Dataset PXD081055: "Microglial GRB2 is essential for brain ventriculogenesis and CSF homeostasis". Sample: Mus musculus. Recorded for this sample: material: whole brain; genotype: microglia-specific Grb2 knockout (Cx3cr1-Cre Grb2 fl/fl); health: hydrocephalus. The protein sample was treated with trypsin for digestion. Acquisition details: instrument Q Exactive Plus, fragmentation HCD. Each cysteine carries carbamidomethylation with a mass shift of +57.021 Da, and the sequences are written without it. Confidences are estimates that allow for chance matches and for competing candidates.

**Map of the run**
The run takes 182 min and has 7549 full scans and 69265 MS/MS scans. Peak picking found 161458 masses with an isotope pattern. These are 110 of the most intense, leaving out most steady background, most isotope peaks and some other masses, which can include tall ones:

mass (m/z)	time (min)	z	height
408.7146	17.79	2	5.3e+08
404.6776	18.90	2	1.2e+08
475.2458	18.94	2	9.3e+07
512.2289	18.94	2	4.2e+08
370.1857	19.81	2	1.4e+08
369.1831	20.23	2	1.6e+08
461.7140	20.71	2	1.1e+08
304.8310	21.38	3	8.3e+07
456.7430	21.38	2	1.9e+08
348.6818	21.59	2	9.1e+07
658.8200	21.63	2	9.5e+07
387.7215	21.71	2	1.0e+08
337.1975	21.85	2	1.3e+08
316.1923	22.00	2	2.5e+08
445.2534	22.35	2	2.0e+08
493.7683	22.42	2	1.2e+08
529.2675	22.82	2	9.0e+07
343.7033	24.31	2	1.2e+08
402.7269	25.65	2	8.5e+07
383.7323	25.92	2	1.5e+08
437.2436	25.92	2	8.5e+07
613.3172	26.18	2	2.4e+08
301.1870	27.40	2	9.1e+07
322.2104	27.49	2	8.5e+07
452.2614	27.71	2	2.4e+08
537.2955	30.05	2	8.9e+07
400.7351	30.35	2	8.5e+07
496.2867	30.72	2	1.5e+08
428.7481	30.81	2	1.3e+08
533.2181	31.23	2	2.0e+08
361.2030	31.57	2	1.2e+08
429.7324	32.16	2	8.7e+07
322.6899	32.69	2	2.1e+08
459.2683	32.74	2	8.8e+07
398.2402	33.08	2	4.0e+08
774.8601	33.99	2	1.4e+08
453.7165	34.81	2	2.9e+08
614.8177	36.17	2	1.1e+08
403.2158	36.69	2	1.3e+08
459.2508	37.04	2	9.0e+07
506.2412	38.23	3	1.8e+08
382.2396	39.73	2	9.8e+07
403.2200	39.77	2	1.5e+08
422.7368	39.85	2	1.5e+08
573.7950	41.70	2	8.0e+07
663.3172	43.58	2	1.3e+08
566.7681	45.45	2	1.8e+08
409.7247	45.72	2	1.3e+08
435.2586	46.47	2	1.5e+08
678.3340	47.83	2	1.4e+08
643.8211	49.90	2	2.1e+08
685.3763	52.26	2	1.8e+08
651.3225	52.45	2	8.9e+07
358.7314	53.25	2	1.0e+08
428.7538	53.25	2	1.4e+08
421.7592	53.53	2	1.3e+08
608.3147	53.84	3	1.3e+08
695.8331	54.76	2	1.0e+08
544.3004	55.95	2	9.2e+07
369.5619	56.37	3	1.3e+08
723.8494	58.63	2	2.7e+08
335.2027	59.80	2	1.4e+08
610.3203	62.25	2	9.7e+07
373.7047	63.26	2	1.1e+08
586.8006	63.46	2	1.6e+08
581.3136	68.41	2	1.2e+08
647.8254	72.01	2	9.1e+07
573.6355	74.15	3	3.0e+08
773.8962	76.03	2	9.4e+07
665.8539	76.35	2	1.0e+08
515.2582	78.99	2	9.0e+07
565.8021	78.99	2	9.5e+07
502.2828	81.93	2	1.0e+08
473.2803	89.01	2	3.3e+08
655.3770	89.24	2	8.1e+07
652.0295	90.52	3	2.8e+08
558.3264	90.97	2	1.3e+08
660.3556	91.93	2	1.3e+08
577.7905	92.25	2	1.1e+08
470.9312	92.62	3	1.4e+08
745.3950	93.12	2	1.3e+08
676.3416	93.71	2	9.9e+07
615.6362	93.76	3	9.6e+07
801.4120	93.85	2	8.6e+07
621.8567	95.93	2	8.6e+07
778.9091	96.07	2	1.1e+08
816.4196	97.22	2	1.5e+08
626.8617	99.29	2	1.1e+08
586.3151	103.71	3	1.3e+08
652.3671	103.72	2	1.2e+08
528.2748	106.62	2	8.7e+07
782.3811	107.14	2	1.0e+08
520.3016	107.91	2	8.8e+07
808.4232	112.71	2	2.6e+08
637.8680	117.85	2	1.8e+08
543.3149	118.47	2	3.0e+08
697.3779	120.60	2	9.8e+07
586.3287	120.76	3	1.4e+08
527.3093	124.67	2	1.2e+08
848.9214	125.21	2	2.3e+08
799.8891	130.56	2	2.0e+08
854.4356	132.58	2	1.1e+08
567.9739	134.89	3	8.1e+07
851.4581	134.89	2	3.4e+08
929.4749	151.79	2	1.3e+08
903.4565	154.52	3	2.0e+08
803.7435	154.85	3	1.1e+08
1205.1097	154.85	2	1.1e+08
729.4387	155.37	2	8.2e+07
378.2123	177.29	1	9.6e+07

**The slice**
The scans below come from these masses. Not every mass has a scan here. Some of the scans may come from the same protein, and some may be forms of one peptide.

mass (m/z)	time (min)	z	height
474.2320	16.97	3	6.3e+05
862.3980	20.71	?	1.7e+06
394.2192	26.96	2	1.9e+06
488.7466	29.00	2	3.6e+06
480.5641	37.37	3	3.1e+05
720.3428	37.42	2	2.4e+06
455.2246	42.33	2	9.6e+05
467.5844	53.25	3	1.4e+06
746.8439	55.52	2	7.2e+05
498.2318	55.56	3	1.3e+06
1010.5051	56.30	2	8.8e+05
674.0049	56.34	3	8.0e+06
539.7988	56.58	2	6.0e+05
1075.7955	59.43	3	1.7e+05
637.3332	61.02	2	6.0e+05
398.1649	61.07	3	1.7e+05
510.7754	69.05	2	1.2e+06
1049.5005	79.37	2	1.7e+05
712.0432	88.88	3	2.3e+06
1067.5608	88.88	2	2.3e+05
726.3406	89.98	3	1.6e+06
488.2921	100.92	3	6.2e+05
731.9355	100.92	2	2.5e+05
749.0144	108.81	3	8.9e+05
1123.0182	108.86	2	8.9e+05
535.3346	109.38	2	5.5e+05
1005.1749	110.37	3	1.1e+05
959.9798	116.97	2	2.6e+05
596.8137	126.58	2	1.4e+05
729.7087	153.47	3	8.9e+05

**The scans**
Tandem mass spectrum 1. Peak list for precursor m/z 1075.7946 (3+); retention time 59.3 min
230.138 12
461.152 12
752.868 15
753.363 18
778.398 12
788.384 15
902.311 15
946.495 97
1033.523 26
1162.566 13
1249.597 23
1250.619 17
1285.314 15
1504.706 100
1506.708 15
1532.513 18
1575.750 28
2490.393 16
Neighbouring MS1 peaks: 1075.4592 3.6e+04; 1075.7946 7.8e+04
Matched peaks:
| m/z | ion |
|---|---|
| 461.152 | b5 |
| 752.868 | y16(2+) |
| 753.363 | y16(2+) iso1 |
| 778.398 | y8 |
| 788.384 | y17(2+) |
| 946.495 | y10 |
| 1033.523 | y11 |
| 1162.566 | y12 |
| 1249.597 | y13 |
| 1504.706 | y16 |
| 1532.513 | b17-H2O |
| 1575.750 | y17 |
Possible sequences:
#1 GEGGCPCESGAGGDASTVAPSASESPAGSSSTLAR isolated at M+1 (0.60)

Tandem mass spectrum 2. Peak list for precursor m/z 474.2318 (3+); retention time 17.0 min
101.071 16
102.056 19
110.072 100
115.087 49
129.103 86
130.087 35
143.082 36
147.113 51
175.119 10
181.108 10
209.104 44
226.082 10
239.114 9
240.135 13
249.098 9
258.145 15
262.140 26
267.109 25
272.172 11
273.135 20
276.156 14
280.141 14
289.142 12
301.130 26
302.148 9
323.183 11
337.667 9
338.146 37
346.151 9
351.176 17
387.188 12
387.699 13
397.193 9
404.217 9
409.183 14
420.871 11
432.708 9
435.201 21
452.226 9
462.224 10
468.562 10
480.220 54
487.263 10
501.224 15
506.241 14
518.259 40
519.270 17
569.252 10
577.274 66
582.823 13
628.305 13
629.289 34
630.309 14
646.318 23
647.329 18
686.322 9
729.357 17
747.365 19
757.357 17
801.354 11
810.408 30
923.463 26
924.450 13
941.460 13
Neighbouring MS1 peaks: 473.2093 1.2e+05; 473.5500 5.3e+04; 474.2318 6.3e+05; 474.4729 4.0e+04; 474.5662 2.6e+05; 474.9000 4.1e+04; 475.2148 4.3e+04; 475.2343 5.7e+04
Matched peaks:
| m/z | ion |
|---|---|
| 101.071 | imm Q |
| 102.056 | imm E |
| 110.072 | imm H |
| 115.087 | a2 |
| 129.103 | y1-H2O |
| 130.087 | y1-NH3 |
| 143.082 | b2 |
| 147.113 | y1 |
| 181.108 | internal AH-CO |
| 209.104 | internal AH |
| 239.114 | internal HE-CO |
| 249.098 | internal HE-H2O |
| 258.145 | y2-H2O |
| 267.109 | internal HE |
| 276.156 | y2 |
| 280.141 | internal AAH |
| 289.142 | b6(2+) |
| 323.183 | a4 |
| 337.667 | b7(2+) |
| 338.146 | internal AHE |
| 351.176 | b4 |
| 387.188 | y3-NH3 |
| 404.217 | y3 |
| 409.183 | internal AAHE |
| 435.201 | internal AHEP |
| 452.226 | a5 |
| 468.562 | precursor-NH3(3+) |
| 480.220 | b5 |
| 518.259 | y4 |
| 577.274 | b6 |
| 628.305 | y5-H2O |
| 629.289 | y5-NH3 |
| 646.318 | y5 |
| 729.357 | y6-H2O |
| 747.365 | y6 |
| 757.357 | b8-H2O |
| 923.463 | y8-H2O |
| 924.450 | y8-NH3 |
Possible sequences:
#1 AAAHEPPTQNQEK (0.99)

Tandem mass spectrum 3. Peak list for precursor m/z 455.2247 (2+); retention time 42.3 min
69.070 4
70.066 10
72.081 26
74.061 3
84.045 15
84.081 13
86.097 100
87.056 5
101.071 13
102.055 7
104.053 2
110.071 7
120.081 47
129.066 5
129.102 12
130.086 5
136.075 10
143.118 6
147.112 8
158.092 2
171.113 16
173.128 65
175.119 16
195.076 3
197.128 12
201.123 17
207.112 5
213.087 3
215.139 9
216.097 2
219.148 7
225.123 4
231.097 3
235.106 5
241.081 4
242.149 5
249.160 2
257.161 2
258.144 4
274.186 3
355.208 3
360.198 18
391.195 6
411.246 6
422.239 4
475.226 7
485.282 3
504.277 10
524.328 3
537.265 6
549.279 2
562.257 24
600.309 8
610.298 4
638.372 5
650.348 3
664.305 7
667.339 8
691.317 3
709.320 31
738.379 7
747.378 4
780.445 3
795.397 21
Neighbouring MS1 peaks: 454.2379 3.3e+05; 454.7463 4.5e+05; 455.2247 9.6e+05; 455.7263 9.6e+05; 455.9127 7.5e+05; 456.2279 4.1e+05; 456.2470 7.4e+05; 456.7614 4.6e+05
Matched peaks:
| m/z | ion |
|---|---|
| 84.045 | imm Q-NH3 |
| 86.097 | imm L/I |
| 101.071 | imm Q |
| 120.081 | imm F |
| 158.092 | y1-NH3 |
| 173.128 | a2 |
| 175.119 | y1 |
| 201.123 | b2 |
| 207.112 | internal FS-CO |
| 235.106 | internal FS |
| 360.198 | y3 |
| 475.226 | y4 |
| 562.257 | y5 |
| 691.317 | y6-H2O |
| 709.320 | y6 |
Possible sequences:
#1 SLFSDQGR (0.99)

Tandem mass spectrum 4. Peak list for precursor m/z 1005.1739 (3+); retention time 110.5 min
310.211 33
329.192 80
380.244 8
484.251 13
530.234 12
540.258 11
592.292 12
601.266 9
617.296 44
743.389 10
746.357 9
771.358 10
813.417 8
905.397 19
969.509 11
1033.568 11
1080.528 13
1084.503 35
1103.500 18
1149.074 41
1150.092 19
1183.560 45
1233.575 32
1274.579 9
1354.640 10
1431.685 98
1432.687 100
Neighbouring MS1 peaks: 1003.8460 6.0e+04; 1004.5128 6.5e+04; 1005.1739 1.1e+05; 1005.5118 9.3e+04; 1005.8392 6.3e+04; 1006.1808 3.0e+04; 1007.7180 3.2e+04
Matched peaks:
| m/z | ion |
|---|---|
| 329.192 | y3 |
| 484.251 | b6 |
| 540.258 | y11(2+) |
| 617.296 | y13(2+) |
| 771.358 | y7 |
| 1084.503 | b12 |
| 1233.575 | y13 |
| 1431.685 | y15 |
| 1432.687 | y15 iso1 |
Possible sequences:
#1 VAGGQAPYGPDAVLLTAPTPGPGPGPTEDPGR isolated at M+1 (0.90)

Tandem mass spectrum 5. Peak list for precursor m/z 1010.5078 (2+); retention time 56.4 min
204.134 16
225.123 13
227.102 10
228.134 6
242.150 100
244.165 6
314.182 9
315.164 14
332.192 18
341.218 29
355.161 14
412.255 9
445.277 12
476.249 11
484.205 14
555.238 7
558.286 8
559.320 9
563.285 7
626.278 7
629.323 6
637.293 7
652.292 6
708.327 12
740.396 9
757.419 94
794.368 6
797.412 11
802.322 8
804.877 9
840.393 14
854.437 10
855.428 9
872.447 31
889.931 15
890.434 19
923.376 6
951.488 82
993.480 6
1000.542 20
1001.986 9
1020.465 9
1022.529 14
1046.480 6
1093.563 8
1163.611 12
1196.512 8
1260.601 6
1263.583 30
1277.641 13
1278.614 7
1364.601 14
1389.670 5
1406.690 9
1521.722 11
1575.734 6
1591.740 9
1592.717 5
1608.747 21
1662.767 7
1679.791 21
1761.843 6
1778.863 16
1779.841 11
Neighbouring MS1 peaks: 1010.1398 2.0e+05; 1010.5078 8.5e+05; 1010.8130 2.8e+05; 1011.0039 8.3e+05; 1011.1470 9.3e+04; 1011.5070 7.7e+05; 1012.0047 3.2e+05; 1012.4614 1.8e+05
Matched peaks:
| m/z | ion |
|---|---|
| 204.134 | y2 |
| 225.123 | b2-NH3 |
| 228.134 | internal QV |
| 242.150 | b2 |
| 314.182 | y3-H2O |
| 315.164 | y3-NH3 |
| 332.192 | y3 |
| 341.218 | b3 |
| 412.255 | b4 |
| 445.277 | y4 |
| 559.320 | y5 |
| 740.396 | y7-NH3 |
| 757.419 | y7 |
| 804.877 | y14(2+) |
| 840.393 | y15(2+) |
| 854.437 | y8-H2O |
| 855.428 | y8-NH3 |
| 872.447 | y8 |
| 889.931 | y16(2+) |
| 890.434 | y16(2+) iso1 |
| 1000.542 | y9 |
| 1001.986 | precursor-NH3(2+) |
| 1020.465 | b9 |
| 1163.611 | y10 |
| 1263.583 | b11 |
| 1277.641 | y11 |
| 1389.670 | y12-NH3 |
| 1406.690 | y12 |
| 1521.722 | y13 |
| 1575.734 | b14 |
| 1608.747 | y14 |
| 1662.767 | y15-NH3 |
| 1679.791 | y15 |
| 1761.843 | y16-NH3 |
| 1778.863 | y16 |
Possible sequences:
#1 LQVASDENYKDPTNLQGK (0.99)

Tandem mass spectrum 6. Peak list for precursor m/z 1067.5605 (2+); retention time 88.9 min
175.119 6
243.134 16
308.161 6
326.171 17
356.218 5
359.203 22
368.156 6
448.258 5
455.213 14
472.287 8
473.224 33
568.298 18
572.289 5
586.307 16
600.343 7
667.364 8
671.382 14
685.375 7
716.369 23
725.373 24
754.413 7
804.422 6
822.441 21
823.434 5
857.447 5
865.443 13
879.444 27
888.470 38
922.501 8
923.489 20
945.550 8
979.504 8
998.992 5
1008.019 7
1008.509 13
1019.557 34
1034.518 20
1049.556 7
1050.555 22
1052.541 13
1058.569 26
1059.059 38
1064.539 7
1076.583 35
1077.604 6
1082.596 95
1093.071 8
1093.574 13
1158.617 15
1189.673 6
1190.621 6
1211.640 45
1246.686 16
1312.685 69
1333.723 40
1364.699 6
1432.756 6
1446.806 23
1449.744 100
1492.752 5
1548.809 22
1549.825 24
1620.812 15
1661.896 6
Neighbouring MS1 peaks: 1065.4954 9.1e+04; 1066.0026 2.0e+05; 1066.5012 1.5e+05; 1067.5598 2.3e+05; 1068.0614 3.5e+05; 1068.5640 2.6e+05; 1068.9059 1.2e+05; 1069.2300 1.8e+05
Matched peaks:
| m/z | ion |
|---|---|
| 175.119 | y1 |
| 243.134 | internal IE |
| 326.171 | b3-H2O |
| 356.218 | internal IEL |
| 359.203 | y3 |
| 368.156 | internal HTE |
| 455.213 | b4-H2O |
| 472.287 | y4 |
| 473.224 | b4 |
| 568.298 | b5-H2O |
| 586.307 | b5 |
| 600.343 | y5 |
| 667.364 | b6-H2O |
| 671.382 | y6 |
| 685.375 | b6 |
| 716.369 | y13-H2O(2+) |
| 725.373 | y13(2+) |
| 804.422 | b7-H2O |
| 822.441 | b7 |
| 888.470 | b16(2+) |
| 923.489 | b8 |
| 1034.518 | b9-H2O |
| 1059.059 | precursor-NH3(2+) |
| 1082.596 | y10 |
| 1211.640 | y11 |
| 1312.685 | y12 |
| 1449.744 | y13 |
| 1548.809 | y14 |
| 1549.825 | y14 iso1 |
| 1661.896 | y15 |
Possible sequences:
#1 ETIELVHTEPTNVAQLPSR (0.98)

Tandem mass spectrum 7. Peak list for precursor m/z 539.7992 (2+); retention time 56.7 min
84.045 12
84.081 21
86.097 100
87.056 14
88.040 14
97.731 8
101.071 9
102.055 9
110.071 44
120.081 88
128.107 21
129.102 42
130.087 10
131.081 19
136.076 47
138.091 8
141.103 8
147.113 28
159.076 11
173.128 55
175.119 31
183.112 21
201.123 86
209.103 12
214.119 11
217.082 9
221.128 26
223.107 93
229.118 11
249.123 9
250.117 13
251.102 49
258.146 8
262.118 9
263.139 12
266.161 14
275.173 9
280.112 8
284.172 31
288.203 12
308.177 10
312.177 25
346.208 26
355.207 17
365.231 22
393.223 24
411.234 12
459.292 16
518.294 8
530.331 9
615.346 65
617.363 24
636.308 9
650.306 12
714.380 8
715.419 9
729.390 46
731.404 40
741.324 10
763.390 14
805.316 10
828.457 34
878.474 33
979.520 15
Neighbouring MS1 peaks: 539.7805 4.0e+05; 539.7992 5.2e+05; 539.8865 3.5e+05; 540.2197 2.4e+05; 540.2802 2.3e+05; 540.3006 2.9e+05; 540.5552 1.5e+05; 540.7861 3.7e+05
Matched peaks:
| m/z | ion |
|---|---|
| 84.045 | imm Q-NH3 |
| 84.081 | imm K-NH3 |
| 86.097 | imm L/I |
| 87.056 | imm N |
| 101.071 | imm Q |
| 120.081 | imm F |
| 129.102 | y1-H2O |
| 130.087 | y1-NH3 |
| 147.113 | y1 |
| 173.128 | a2 |
| 183.112 | b2-H2O |
| 201.123 | b2 |
| 258.146 | y2-NH3 |
| 275.173 | y2 |
| 346.208 | y3 |
| 459.292 | y4 |
| 530.331 | y5 |
| 617.363 | y6 |
| 714.380 | y7-NH3 |
| 731.404 | y7 |
| 878.474 | y8 |
| 979.520 | y9 |
Possible sequences:
#1 VTFNSALAQK (0.99)

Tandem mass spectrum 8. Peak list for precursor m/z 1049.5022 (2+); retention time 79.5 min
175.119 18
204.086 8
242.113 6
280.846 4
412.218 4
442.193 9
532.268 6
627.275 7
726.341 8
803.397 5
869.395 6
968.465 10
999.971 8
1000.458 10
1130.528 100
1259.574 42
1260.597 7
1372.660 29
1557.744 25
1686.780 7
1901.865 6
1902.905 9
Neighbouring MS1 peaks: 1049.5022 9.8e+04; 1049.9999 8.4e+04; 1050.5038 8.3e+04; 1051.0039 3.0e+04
Matched peaks:
| m/z | ion |
|---|---|
| 175.119 | y1 |
| 242.113 | internal PGS |
| 412.218 | b5 |
| 442.193 | internal PGSAE |
| 532.268 | y4 |
| 726.341 | b8 |
| 803.397 | y7 |
| 968.465 | b10 |
| 999.971 | y19(2+) |
| 1130.528 | y10 |
| 1259.574 | y11 |
| 1372.660 | y12 |
| 1557.744 | y14 |
| 1686.780 | y15 |
| 1901.865 | y18 |
Possible sequences:
#1 VPGSAEGQLEPETAAEEVER (0.99)

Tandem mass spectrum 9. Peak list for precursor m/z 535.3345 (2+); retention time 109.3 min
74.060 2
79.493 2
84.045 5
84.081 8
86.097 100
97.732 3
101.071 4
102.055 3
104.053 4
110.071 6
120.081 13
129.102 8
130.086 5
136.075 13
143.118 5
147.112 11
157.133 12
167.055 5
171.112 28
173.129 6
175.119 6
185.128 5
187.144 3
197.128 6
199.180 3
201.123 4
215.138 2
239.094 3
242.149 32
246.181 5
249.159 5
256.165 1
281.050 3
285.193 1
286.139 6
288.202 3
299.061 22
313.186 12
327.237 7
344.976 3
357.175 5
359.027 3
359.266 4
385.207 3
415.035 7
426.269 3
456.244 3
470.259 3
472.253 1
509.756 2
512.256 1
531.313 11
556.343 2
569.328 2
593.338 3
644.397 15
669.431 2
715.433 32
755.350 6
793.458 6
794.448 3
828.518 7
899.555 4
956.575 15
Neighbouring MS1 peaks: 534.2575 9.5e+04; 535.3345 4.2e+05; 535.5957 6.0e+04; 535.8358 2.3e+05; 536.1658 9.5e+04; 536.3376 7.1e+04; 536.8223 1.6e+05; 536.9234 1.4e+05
Matched peaks: no ion series assigned
Possible sequences: no reliable match

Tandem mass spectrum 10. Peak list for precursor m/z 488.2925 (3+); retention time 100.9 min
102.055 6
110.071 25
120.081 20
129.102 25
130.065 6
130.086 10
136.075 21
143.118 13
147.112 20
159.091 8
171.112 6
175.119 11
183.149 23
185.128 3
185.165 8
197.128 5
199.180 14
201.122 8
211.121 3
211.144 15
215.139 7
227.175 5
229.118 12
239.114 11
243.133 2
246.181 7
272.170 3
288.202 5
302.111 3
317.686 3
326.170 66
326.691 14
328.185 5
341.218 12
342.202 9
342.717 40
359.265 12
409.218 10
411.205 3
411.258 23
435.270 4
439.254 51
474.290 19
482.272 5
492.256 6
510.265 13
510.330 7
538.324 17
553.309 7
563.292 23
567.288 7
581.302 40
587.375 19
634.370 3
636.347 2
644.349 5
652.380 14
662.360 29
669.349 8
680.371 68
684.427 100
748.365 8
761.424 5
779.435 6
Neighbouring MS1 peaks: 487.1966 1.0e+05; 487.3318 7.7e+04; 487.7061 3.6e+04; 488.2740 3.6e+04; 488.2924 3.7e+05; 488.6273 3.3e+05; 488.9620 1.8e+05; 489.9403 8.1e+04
Matched peaks:
| m/z | ion |
|---|---|
| 110.071 | imm H |
| 129.102 | y1-H2O |
| 130.086 | y1-NH3 |
| 143.118 | a2 |
| 147.112 | y1 |
| 171.112 | b2 |
| 183.149 | internal PL-CO |
| 197.128 | internal VP |
| 201.122 | internal LD-CO |
| 211.144 | internal PL |
| 215.139 | internal LT |
| 229.118 | internal LD |
| 239.114 | internal TH |
| 246.181 | y2 |
| 326.170 | internal PLD |
| 328.185 | internal DLV |
| 342.202 | internal LDL |
| 342.717 | y6(2+) |
| 359.265 | y3 |
| 409.218 | b4 |
| 439.254 | internal PLDL |
| 474.290 | y4 |
| 482.272 | a5 |
| 492.256 | b5-H2O |
| 510.265 | b5 |
| 538.324 | internal PLDLV |
| 553.309 | a6 |
| 563.292 | b6-H2O |
| 581.302 | b6 |
| 587.375 | y5 |
| 652.380 | a7 |
| 662.360 | b7-H2O |
| 680.371 | b7 |
| 684.427 | y6 |
| 761.424 | b8-H2O |
| 779.435 | b8 |
Possible sequences:
#1 GLTHTAVVPLDLVK (0.99)

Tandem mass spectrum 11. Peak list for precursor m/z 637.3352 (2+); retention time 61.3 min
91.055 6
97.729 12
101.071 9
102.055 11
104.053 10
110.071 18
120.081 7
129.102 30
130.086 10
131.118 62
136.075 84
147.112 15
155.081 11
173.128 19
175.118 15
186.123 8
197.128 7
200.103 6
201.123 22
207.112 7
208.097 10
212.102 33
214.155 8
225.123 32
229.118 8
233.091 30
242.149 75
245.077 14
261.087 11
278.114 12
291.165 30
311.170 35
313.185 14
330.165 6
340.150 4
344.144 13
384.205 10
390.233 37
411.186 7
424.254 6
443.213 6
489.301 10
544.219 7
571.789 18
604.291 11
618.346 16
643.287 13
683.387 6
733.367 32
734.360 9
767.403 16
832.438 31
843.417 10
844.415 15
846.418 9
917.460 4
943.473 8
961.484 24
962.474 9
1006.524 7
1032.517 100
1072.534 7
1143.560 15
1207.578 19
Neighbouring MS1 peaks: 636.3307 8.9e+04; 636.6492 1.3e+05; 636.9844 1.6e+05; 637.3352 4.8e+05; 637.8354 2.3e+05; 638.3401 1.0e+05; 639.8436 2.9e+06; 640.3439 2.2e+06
Matched peaks:
| m/z | ion |
|---|---|
| 101.071 | imm Q |
| 102.055 | imm E |
| 129.102 | y1-H2O |
| 130.086 | y1-NH3 |
| 147.112 | y1 |
| 200.103 | internal QA |
| 201.123 | internal EV-CO |
| 214.155 | a2 |
| 225.123 | b2-NH3 |
| 229.118 | internal EV |
| 242.149 | b2 |
| 245.077 | internal DE |
| 291.165 | y3 |
| 313.185 | b3 |
| 344.144 | internal EVD |
| 390.233 | y4 |
| 443.213 | internal VDEV |
| 489.301 | y5 |
| 571.789 | y11-H2O(2+) |
| 618.346 | y6 |
| 733.367 | y7 |
| 832.438 | y8 |
| 943.473 | y9-H2O |
| 961.484 | y9 |
| 1032.517 | y10 |
Possible sequences:
#1 LQAEVDEVVGSK (0.99)

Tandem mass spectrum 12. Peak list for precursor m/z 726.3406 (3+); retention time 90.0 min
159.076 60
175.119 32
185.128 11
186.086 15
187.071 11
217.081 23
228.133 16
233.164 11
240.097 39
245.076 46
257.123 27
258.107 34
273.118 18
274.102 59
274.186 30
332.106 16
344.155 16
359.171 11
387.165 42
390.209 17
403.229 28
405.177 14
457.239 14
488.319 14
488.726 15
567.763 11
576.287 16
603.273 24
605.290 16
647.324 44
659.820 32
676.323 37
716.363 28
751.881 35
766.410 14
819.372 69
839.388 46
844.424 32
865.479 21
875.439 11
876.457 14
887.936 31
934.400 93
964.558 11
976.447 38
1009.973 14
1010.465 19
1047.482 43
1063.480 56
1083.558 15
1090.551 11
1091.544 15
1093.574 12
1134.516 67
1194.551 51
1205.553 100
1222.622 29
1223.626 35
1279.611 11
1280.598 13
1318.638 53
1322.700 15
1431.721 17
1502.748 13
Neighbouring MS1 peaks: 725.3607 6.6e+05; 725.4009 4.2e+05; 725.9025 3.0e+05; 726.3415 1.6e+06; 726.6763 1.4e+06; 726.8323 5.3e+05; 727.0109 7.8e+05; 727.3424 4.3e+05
Matched peaks:
| m/z | ion |
|---|---|
| 159.076 | b2 |
| 175.119 | y1 |
| 185.128 | internal AL |
| 186.086 | internal GQ |
| 187.071 | internal AD |
| 217.081 | internal ES |
| 245.076 | internal DE |
| 257.123 | internal GQA |
| 273.118 | internal SGQ |
| 274.102 | b3 |
| 274.186 | y2 |
| 332.106 | internal DES |
| 344.155 | internal SGQA |
| 403.229 | y3 |
| 488.726 | y8(2+) |
| 567.763 | y10(2+) |
| 605.290 | y5 |
| 659.820 | y12(2+) |
| 676.323 | y6 |
| 716.363 | y13(2+) |
| 751.881 | y14(2+) |
| 839.388 | y7 |
| 844.424 | y16(2+) |
| 887.936 | y17(2+) |
| 976.447 | y8 |
| 1009.973 | y19(2+) |
| 1063.480 | y9 |
| 1134.516 | y10 |
| 1205.553 | y11 |
| 1318.638 | y12 |
| 1431.721 | y13 |
| 1502.748 | y14 |
Possible sequences:
#1 SADESGQALLAASHYASDEVR (0.99)
Looks chimeric with: EQFLDGDAWTNR, 2+, precursor 726.33. Ions: b2 258.107, y3 390.209, b3 405.177, y4 576.287, y5 647.324, y7 819.372, y8 934.400, y9 1047.482, y10 1194.551

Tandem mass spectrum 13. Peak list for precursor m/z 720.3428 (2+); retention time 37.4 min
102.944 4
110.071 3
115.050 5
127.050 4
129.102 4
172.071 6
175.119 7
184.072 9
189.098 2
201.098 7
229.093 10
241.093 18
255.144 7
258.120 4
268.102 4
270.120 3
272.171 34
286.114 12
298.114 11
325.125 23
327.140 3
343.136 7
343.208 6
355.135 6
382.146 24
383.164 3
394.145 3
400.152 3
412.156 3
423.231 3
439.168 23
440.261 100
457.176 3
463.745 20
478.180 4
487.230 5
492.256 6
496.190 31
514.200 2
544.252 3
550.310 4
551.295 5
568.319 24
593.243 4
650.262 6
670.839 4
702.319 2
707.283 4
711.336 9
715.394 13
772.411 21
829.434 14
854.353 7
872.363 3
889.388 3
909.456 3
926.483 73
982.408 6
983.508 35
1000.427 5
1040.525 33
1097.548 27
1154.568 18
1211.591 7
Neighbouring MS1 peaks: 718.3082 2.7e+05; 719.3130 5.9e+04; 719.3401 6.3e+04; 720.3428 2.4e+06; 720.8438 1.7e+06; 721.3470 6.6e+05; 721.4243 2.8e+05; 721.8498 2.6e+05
Matched peaks:
| m/z | ion |
|---|---|
| 115.050 | b2 |
| 172.071 | b3 |
| 175.119 | y1 |
| 201.098 | a4 |
| 229.093 | b4 |
| 255.144 | y2-NH3 |
| 258.120 | a5 |
| 268.102 | b5-H2O |
| 272.171 | y2 |
| 286.114 | b5 |
| 325.125 | b6-H2O |
| 343.136 | b6 |
| 343.208 | y3 |
| 382.146 | b7-H2O |
| 423.231 | y4-NH3 |
| 439.168 | b8-H2O |
| 440.261 | y4 |
| 457.176 | b8 |
| 463.745 | y9(2+) |
| 487.230 | internal PGGFQ |
| 492.256 | y10(2+) |
| 496.190 | b9-H2O |
| 514.200 | b9 |
| 551.295 | y5-NH3 |
| 568.319 | y5 |
| 593.243 | b10-H2O |
| 650.262 | b11-H2O |
| 707.283 | b12-H2O |
| 711.336 | precursor-H2O(2+) |
| 715.394 | y6 |
| 772.411 | y7 |
| 829.434 | y8 |
| 854.353 | b13-H2O |
| 872.363 | b13 |
| 909.456 | y9-NH3 |
| 926.483 | y9 |
| 982.408 | b14-H2O |
| 983.508 | y10 |
| 1000.427 | b14 |
| 1040.525 | y11 |
| 1097.548 | y12 |
| 1154.568 | y13 |
| 1211.591 | y14 |
Possible sequences:
#1 GGGGGGGGGPGGFQPAPR (0.99)

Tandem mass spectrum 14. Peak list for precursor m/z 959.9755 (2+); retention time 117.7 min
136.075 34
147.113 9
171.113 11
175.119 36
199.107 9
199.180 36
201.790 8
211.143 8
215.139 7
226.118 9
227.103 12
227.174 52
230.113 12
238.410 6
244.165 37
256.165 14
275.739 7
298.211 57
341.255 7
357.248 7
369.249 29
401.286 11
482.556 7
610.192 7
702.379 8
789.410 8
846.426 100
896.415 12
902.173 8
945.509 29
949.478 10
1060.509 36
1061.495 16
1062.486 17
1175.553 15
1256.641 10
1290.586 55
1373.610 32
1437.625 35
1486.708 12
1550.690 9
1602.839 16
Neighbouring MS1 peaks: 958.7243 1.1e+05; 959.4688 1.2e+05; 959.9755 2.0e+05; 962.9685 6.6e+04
Matched peaks:
| m/z | ion |
|---|---|
| 175.119 | y1 |
| 199.180 | a2 |
| 227.174 | b2 |
| 256.165 | internal LAA |
| 298.211 | b3 |
| 341.255 | a4 |
| 369.249 | b4 |
| 401.286 | y3 |
| 702.379 | y6 |
| 789.410 | y7 |
| 846.426 | y8 |
| 945.509 | y9 |
| 1060.509 | y10 |
| 1175.553 | y11 |
| 1290.586 | y12 |
| 1373.610 | y13-CH4SO |
| 1437.625 | y13 |
| 1486.708 | y14-CH4SO |
| 1550.690 | y14 |
Possible sequences:
#1 LLAALM(+15.99)DDDVGSGEDLLR (0.99)

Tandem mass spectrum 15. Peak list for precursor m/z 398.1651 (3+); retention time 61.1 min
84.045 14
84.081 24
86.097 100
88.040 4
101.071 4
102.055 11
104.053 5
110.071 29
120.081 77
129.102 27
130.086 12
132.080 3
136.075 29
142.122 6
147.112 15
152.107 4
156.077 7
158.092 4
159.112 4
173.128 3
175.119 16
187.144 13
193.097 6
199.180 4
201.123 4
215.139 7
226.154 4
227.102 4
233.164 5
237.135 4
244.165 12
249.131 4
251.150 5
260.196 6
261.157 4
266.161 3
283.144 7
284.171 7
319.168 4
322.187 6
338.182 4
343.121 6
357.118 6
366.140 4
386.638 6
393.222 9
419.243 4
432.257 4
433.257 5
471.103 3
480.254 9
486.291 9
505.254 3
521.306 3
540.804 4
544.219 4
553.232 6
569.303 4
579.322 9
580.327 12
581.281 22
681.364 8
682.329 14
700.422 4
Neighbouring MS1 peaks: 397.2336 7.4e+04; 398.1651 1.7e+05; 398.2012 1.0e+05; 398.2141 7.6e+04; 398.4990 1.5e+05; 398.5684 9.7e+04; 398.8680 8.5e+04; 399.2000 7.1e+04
Matched peaks:
| m/z | ion |
|---|---|
| 84.045 | imm E-H2O |
| 86.097 | imm L/I |
| 102.055 | imm E |
| 120.081 | imm F |
| 158.092 | y1-NH3 |
| 175.119 | y1 |
| 322.187 | y2 |
| 393.222 | y3 |
| 471.103 | b4 |
| 480.254 | y4 |
| 544.219 | y9-H2O(2+) |
| 553.232 | y9(2+) |
Possible sequences:
#1 SSEEIESAFR and a calcium ion in place of two protons (+37.947 Da), position not fixed by the fragments (0.75)

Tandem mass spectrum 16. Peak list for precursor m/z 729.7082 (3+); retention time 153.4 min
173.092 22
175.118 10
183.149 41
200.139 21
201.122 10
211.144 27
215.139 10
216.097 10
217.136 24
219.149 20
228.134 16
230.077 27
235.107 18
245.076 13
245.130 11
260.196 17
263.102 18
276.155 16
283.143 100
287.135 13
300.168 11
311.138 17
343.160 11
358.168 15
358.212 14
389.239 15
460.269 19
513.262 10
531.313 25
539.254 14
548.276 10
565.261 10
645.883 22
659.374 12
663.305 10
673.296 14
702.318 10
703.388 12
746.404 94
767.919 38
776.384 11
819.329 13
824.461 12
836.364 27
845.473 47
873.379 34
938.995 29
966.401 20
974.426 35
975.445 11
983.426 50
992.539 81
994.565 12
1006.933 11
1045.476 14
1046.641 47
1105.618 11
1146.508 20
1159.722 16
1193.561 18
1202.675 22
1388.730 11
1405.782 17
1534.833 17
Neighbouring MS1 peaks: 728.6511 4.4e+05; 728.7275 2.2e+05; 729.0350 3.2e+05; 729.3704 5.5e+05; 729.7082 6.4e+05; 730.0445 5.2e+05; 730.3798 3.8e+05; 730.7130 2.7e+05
Matched peaks:
| m/z | ion |
|---|---|
| 260.196 | y2 |
| 283.143 | a2 |
| 311.138 | b2 |
| 343.160 | internal DNI |
| 645.883 | y11(2+) |
| 703.388 | y12(2+) |
| 767.919 | y13(2+) |
| 824.461 | y14(2+) |
| 938.995 | y16(2+) |
| 1046.641 | y9 |
| 1159.722 | y10 |
| 1405.782 | y12 |
| 1534.833 | y13 |
Possible sequences:
#1 FYDNIEDMIGYRPLSLIK (0.90)

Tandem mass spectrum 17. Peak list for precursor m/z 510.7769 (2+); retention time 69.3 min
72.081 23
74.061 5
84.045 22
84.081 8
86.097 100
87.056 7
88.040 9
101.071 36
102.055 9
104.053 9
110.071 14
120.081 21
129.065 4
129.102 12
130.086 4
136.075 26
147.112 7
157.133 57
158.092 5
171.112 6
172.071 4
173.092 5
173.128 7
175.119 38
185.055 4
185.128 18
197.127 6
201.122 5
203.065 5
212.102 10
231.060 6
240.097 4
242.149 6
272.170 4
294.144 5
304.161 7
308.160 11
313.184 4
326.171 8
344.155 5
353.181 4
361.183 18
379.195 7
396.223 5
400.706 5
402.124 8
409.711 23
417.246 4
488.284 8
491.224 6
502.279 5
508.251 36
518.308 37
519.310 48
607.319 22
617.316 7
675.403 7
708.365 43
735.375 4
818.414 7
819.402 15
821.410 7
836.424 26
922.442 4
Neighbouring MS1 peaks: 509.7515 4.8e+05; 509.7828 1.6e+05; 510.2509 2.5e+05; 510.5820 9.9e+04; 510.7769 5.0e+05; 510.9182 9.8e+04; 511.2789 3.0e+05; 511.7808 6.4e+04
Matched peaks:
| m/z | ion |
|---|---|
| 72.081 | imm V |
| 74.061 | imm T |
| 84.045 | imm E-H2O |
| 86.097 | imm L/I |
| 101.071 | imm Q |
| 102.055 | imm E |
| 120.081 | imm F |
| 157.133 | a2 |
| 158.092 | y1-NH3 |
| 173.128 | internal TV-CO |
| 175.119 | y1 |
| 185.128 | b2 |
| 201.122 | internal TV |
| 242.149 | internal LQ |
| 304.161 | y2 |
| 313.184 | b3 |
| 344.155 | y3-NH3 |
| 361.183 | y3 |
| 396.223 | b4-H2O |
| 409.711 | y7-H2O(2+) |
| 491.224 | y4-NH3 |
| 508.251 | y4 |
| 607.319 | y5 |
| 708.365 | y6 |
| 818.414 | y7-H2O |
| 819.402 | y7-NH3 |
| 836.424 | y7 |
Possible sequences:
#1 ALQTVFGER (0.99)

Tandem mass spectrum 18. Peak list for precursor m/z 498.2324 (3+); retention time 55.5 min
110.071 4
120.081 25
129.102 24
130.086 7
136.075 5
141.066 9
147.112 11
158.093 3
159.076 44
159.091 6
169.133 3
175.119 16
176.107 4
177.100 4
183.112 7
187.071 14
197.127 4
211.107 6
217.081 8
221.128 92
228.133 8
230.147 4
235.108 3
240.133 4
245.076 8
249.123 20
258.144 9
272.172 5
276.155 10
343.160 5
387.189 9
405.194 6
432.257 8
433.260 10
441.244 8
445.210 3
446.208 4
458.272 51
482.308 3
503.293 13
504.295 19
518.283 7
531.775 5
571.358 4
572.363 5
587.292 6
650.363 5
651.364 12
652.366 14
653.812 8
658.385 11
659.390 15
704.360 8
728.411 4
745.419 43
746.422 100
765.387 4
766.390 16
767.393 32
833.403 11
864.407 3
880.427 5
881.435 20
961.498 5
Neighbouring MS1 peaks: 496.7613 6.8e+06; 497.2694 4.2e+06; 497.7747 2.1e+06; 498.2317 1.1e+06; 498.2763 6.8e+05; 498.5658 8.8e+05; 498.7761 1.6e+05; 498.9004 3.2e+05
Matched peaks:
| m/z | ion |
|---|---|
| 129.102 | y1-H2O |
| 130.086 | y1-NH3 |
| 147.112 | y1 |
| 159.076 | a2 |
| 159.091 | imm W |
| 187.071 | b2 |
| 258.144 | y2-H2O |
| 276.155 | y2 |
| 387.189 | y3-H2O |
| 405.194 | y3 |
| 518.283 | y4 |
| 531.775 | y8(2+) |
| 587.292 | y9-H2O(2+) |
| 653.812 | y10(2+) |
| 704.360 | y5 |
| 833.403 | y6 |
| 961.498 | y7 |
Possible sequences:
#1 DADETKEWIEEK (0.99)
Looks chimeric with: LNDFASAVR, 2+, precursor 496.76. Ions: y1 175.119, b2 228.133, b3 343.160, y4 432.257, y5 503.293, y6 650.363, y7 765.387

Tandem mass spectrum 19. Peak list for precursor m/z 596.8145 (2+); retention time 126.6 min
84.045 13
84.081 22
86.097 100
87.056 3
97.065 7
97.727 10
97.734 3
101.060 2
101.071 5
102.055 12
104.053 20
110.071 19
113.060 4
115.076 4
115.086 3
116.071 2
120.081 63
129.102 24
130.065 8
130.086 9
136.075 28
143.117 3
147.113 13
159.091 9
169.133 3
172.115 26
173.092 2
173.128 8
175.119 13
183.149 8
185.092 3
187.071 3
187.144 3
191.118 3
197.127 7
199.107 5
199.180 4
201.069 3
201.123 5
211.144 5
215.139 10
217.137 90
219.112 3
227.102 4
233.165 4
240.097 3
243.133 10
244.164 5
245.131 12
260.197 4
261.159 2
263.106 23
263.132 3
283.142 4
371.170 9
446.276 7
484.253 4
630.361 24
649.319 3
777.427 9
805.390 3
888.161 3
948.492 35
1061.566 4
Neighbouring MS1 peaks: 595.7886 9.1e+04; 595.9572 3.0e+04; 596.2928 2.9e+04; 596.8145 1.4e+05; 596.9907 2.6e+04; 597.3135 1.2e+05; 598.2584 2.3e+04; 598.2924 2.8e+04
Matched peaks:
| m/z | ion |
|---|---|
| 84.081 | imm K-NH3 |
| 86.097 | imm L/I |
| 87.056 | imm N |
| 104.053 | imm M |
| 120.081 | imm F |
| 129.102 | y1-H2O |
| 130.086 | y1-NH3 |
| 147.113 | y1 |
| 159.091 | imm W |
| 185.092 | internal PS |
| 217.137 | a2 |
| 245.131 | b2 |
| 260.197 | y2 |
| 371.170 | internal PSW |
| 446.276 | y3 |
| 484.253 | internal PSWL |
| 630.361 | y5 |
| 777.427 | y6 |
| 948.492 | y8 |
| 1061.566 | y9 |
Possible sequences:
#1 MIGNFPSWLK (0.99)

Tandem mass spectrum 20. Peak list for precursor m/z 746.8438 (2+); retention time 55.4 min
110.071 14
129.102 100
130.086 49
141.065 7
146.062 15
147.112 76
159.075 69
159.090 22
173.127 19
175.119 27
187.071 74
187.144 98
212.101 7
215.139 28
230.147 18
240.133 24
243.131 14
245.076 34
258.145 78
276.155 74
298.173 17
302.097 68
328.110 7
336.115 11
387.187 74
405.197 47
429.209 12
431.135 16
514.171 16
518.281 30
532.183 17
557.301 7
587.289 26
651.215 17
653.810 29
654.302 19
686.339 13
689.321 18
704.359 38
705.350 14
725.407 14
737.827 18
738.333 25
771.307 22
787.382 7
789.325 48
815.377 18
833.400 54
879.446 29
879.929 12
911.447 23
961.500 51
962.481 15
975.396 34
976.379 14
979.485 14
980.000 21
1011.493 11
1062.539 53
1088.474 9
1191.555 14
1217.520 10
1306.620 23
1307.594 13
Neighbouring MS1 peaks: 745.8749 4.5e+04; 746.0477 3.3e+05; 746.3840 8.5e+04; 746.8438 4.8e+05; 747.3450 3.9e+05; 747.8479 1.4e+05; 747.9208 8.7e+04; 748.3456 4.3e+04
Same neutral mass as scan 18, at another charge and at about the same time. Shared peaks include scan 18's y1, y2, y3, y4, y5, y6, y7 and y10(2+).
Matched peaks:
| m/z | ion |
|---|---|
| 129.102 | y1-H2O |
| 130.086 | y1-NH3 |
| 147.112 | y1 |
| 159.075 | a2 |
| 159.090 | imm W |
| 187.071 | b2 |
| 215.139 | internal IE-CO |
| 230.147 | internal TK |
| 243.131 | internal IE |
| 245.076 | internal DE |
| 258.145 | y2-H2O |
| 276.155 | y2 |
| 302.097 | b3 |
| 387.187 | y3-H2O |
| 405.197 | y3 |
| 429.209 | internal EWI |
| 431.135 | b4 |
| 514.171 | b5-H2O |
| 518.281 | y4 |
| 532.183 | b5 |
| 587.289 | y9-H2O(2+) |
| 653.810 | y10(2+) |
| 689.321 | y11(2+) |
| 704.359 | y5 |
| 737.827 | precursor-H2O(2+) |
| 738.333 | precursor-NH3(2+) |
| 771.307 | b7-H2O |
| 789.325 | b7 |
| 833.400 | y6 |
| 961.500 | y7 |
| 975.396 | b8 |
| 1062.539 | y8 |
| 1088.474 | b9 |
| 1217.520 | b10 |
| 1306.620 | y10 |
Possible sequences:
#1 DADETKEWIEEK (0.99)

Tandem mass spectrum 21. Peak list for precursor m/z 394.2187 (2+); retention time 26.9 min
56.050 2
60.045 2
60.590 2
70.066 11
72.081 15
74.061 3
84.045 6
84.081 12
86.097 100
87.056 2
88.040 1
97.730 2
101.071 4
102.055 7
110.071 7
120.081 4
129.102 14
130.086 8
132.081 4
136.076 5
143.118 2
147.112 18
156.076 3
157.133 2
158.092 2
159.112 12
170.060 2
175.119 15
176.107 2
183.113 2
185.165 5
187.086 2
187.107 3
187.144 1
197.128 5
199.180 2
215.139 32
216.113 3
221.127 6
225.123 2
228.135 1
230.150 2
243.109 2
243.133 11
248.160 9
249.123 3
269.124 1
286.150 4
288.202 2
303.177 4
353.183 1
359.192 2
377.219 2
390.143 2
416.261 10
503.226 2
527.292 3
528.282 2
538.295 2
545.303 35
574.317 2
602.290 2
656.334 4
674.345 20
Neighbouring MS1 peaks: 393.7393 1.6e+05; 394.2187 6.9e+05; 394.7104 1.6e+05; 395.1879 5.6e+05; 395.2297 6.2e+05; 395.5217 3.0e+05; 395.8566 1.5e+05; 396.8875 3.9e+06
Matched peaks:
| m/z | ion |
|---|---|
| 84.045 | imm E-H2O |
| 84.081 | imm K-NH3 |
| 86.097 | imm L/I |
| 87.056 | imm N |
| 102.055 | imm E |
| 129.102 | y1-H2O |
| 130.086 | y1-NH3 |
| 147.112 | y1 |
| 228.135 | b2 |
| 527.292 | b5 |
| 656.334 | y6-H2O |
| 674.345 | y6 |
Possible sequences:
#1 LNGLENK (0.65)
#2 IEAGIER (0.05)
More than one sequence is compatible with the scan.

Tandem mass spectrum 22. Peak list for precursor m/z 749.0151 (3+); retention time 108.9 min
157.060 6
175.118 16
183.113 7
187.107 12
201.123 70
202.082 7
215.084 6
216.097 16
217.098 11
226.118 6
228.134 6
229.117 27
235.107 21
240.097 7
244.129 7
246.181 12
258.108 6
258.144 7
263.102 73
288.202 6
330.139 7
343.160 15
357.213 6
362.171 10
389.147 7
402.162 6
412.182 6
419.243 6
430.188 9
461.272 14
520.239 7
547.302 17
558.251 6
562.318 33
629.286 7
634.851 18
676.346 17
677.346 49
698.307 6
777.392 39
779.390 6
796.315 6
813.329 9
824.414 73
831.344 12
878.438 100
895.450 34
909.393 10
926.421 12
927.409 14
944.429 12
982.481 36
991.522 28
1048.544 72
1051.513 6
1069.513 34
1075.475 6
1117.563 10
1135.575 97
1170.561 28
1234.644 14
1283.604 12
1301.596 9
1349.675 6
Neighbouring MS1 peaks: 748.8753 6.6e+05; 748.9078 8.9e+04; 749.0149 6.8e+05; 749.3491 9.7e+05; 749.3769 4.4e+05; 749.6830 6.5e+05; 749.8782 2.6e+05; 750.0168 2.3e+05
Matched peaks:
| m/z | ion |
|---|---|
| 201.123 | a2 |
| 202.082 | internal NS |
| 216.097 | internal SQ |
| 228.134 | internal LN |
| 229.117 | b2 |
| 235.107 | internal FD-CO |
| 246.181 | y2 |
| 263.102 | internal FD |
| 330.139 | internal NSQ |
| 343.160 | b3 |
| 357.213 | y3-NH3 |
| 402.162 | internal SQAD |
| 412.182 | b4-H2O |
| 430.188 | b4 |
| 461.272 | y4 |
| 558.251 | b5 |
| 562.318 | y5 |
| 629.286 | b6 |
| 677.346 | y6 |
| 813.329 | b8-H2O |
| 824.414 | y7 |
| 831.344 | b8 |
| 895.450 | y8 |
| 926.421 | b9-H2O |
| 927.409 | b9-NH3 |
| 944.429 | b9 |
| 982.481 | y9 |
| 1069.513 | y10 |
| 1075.475 | b10 |
| 1170.561 | y11 |
| 1301.596 | y12 |
Possible sequences:
#1 DLNSQADSLMTSSAFDTSQVK (0.99)

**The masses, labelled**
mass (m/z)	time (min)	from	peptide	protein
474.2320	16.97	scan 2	AAAHEPPTQNQEK	Tars3
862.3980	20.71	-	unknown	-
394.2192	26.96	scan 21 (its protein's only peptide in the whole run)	LNGLENK (uncertain)	Ostm1, if the peptide is right (rests on one peptide)
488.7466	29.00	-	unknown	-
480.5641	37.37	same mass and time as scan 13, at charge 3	GGGGGGGGGPGGFQPAPR	Purb
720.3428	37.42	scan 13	GGGGGGGGGPGGFQPAPR	Purb
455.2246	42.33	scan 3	SLFSDQGR	Hnmt
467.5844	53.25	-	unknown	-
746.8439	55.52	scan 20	DADETKEWIEEK	Sptan1
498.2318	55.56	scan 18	DADETKEWIEEK	Sptan1
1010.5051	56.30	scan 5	LQVASDENYKDPTNLQGK	Sptan1
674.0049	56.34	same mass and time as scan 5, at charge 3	LQVASDENYKDPTNLQGK	Sptan1
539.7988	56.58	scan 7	VTFNSALAQK	Itm2b
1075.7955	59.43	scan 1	GEGGCPCESGAGGDASTVAPSASESPAGSSSTLAR isolated at M+1 (uncertain)	Tmem132a, if the peptide is right
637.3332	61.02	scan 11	LQAEVDEVVGSK	Cyp46a1
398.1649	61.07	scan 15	SSEEIESAFR plus a calcium ion in place of two protons (+37.947 Da), site not determined (uncertain)	Sptan1, if the peptide is right
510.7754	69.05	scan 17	ALQTVFGER	Cyp46a1
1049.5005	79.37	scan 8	VPGSAEGQLEPETAAEEVER	Tmem132a
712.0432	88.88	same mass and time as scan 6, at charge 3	ETIELVHTEPTNVAQLPSR	Twf2
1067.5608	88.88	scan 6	ETIELVHTEPTNVAQLPSR	Twf2
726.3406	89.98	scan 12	SADESGQALLAASHYASDEVR	Sptan1
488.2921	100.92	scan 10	GLTHTAVVPLDLVK	Slc25a3
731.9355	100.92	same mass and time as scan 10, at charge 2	GLTHTAVVPLDLVK	Slc25a3
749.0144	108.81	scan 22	DLNSQADSLMTSSAFDTSQVK	Sptan1
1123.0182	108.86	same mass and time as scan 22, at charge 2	DLNSQADSLMTSSAFDTSQVK	Sptan1
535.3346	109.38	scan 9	unknown	-
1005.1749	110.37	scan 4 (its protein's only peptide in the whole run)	VAGGQAPYGPDAVLLTAPTPGPGPGPTEDPGR isolated at M+1	Rgs6 (rests on one peptide)
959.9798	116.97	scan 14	LLAALM(+15.99)DDDVGSGEDLLR	Tln2
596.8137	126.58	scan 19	MIGNFPSWLK	Tanc2
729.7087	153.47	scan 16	FYDNIEDMIGYRPLSLIK	Slc6a11

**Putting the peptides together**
- Scans 5, 12, 18, 20 and 22: 4 peptides of Spectrin alpha chain, non-erythrocytic 1 (Sptan1, P16546). These scans cover residues 64-81, 419-439, 1241-1252 and 1716-1736 of its 2472 residues. Scan 15 may belong here too.
- Scans 11 and 17: 2 peptides of Cholesterol 24-hydroxylase (Cyp46a1, Q9WVK8). These scans cover residues 111-119 and 328-339 of its 500 residues.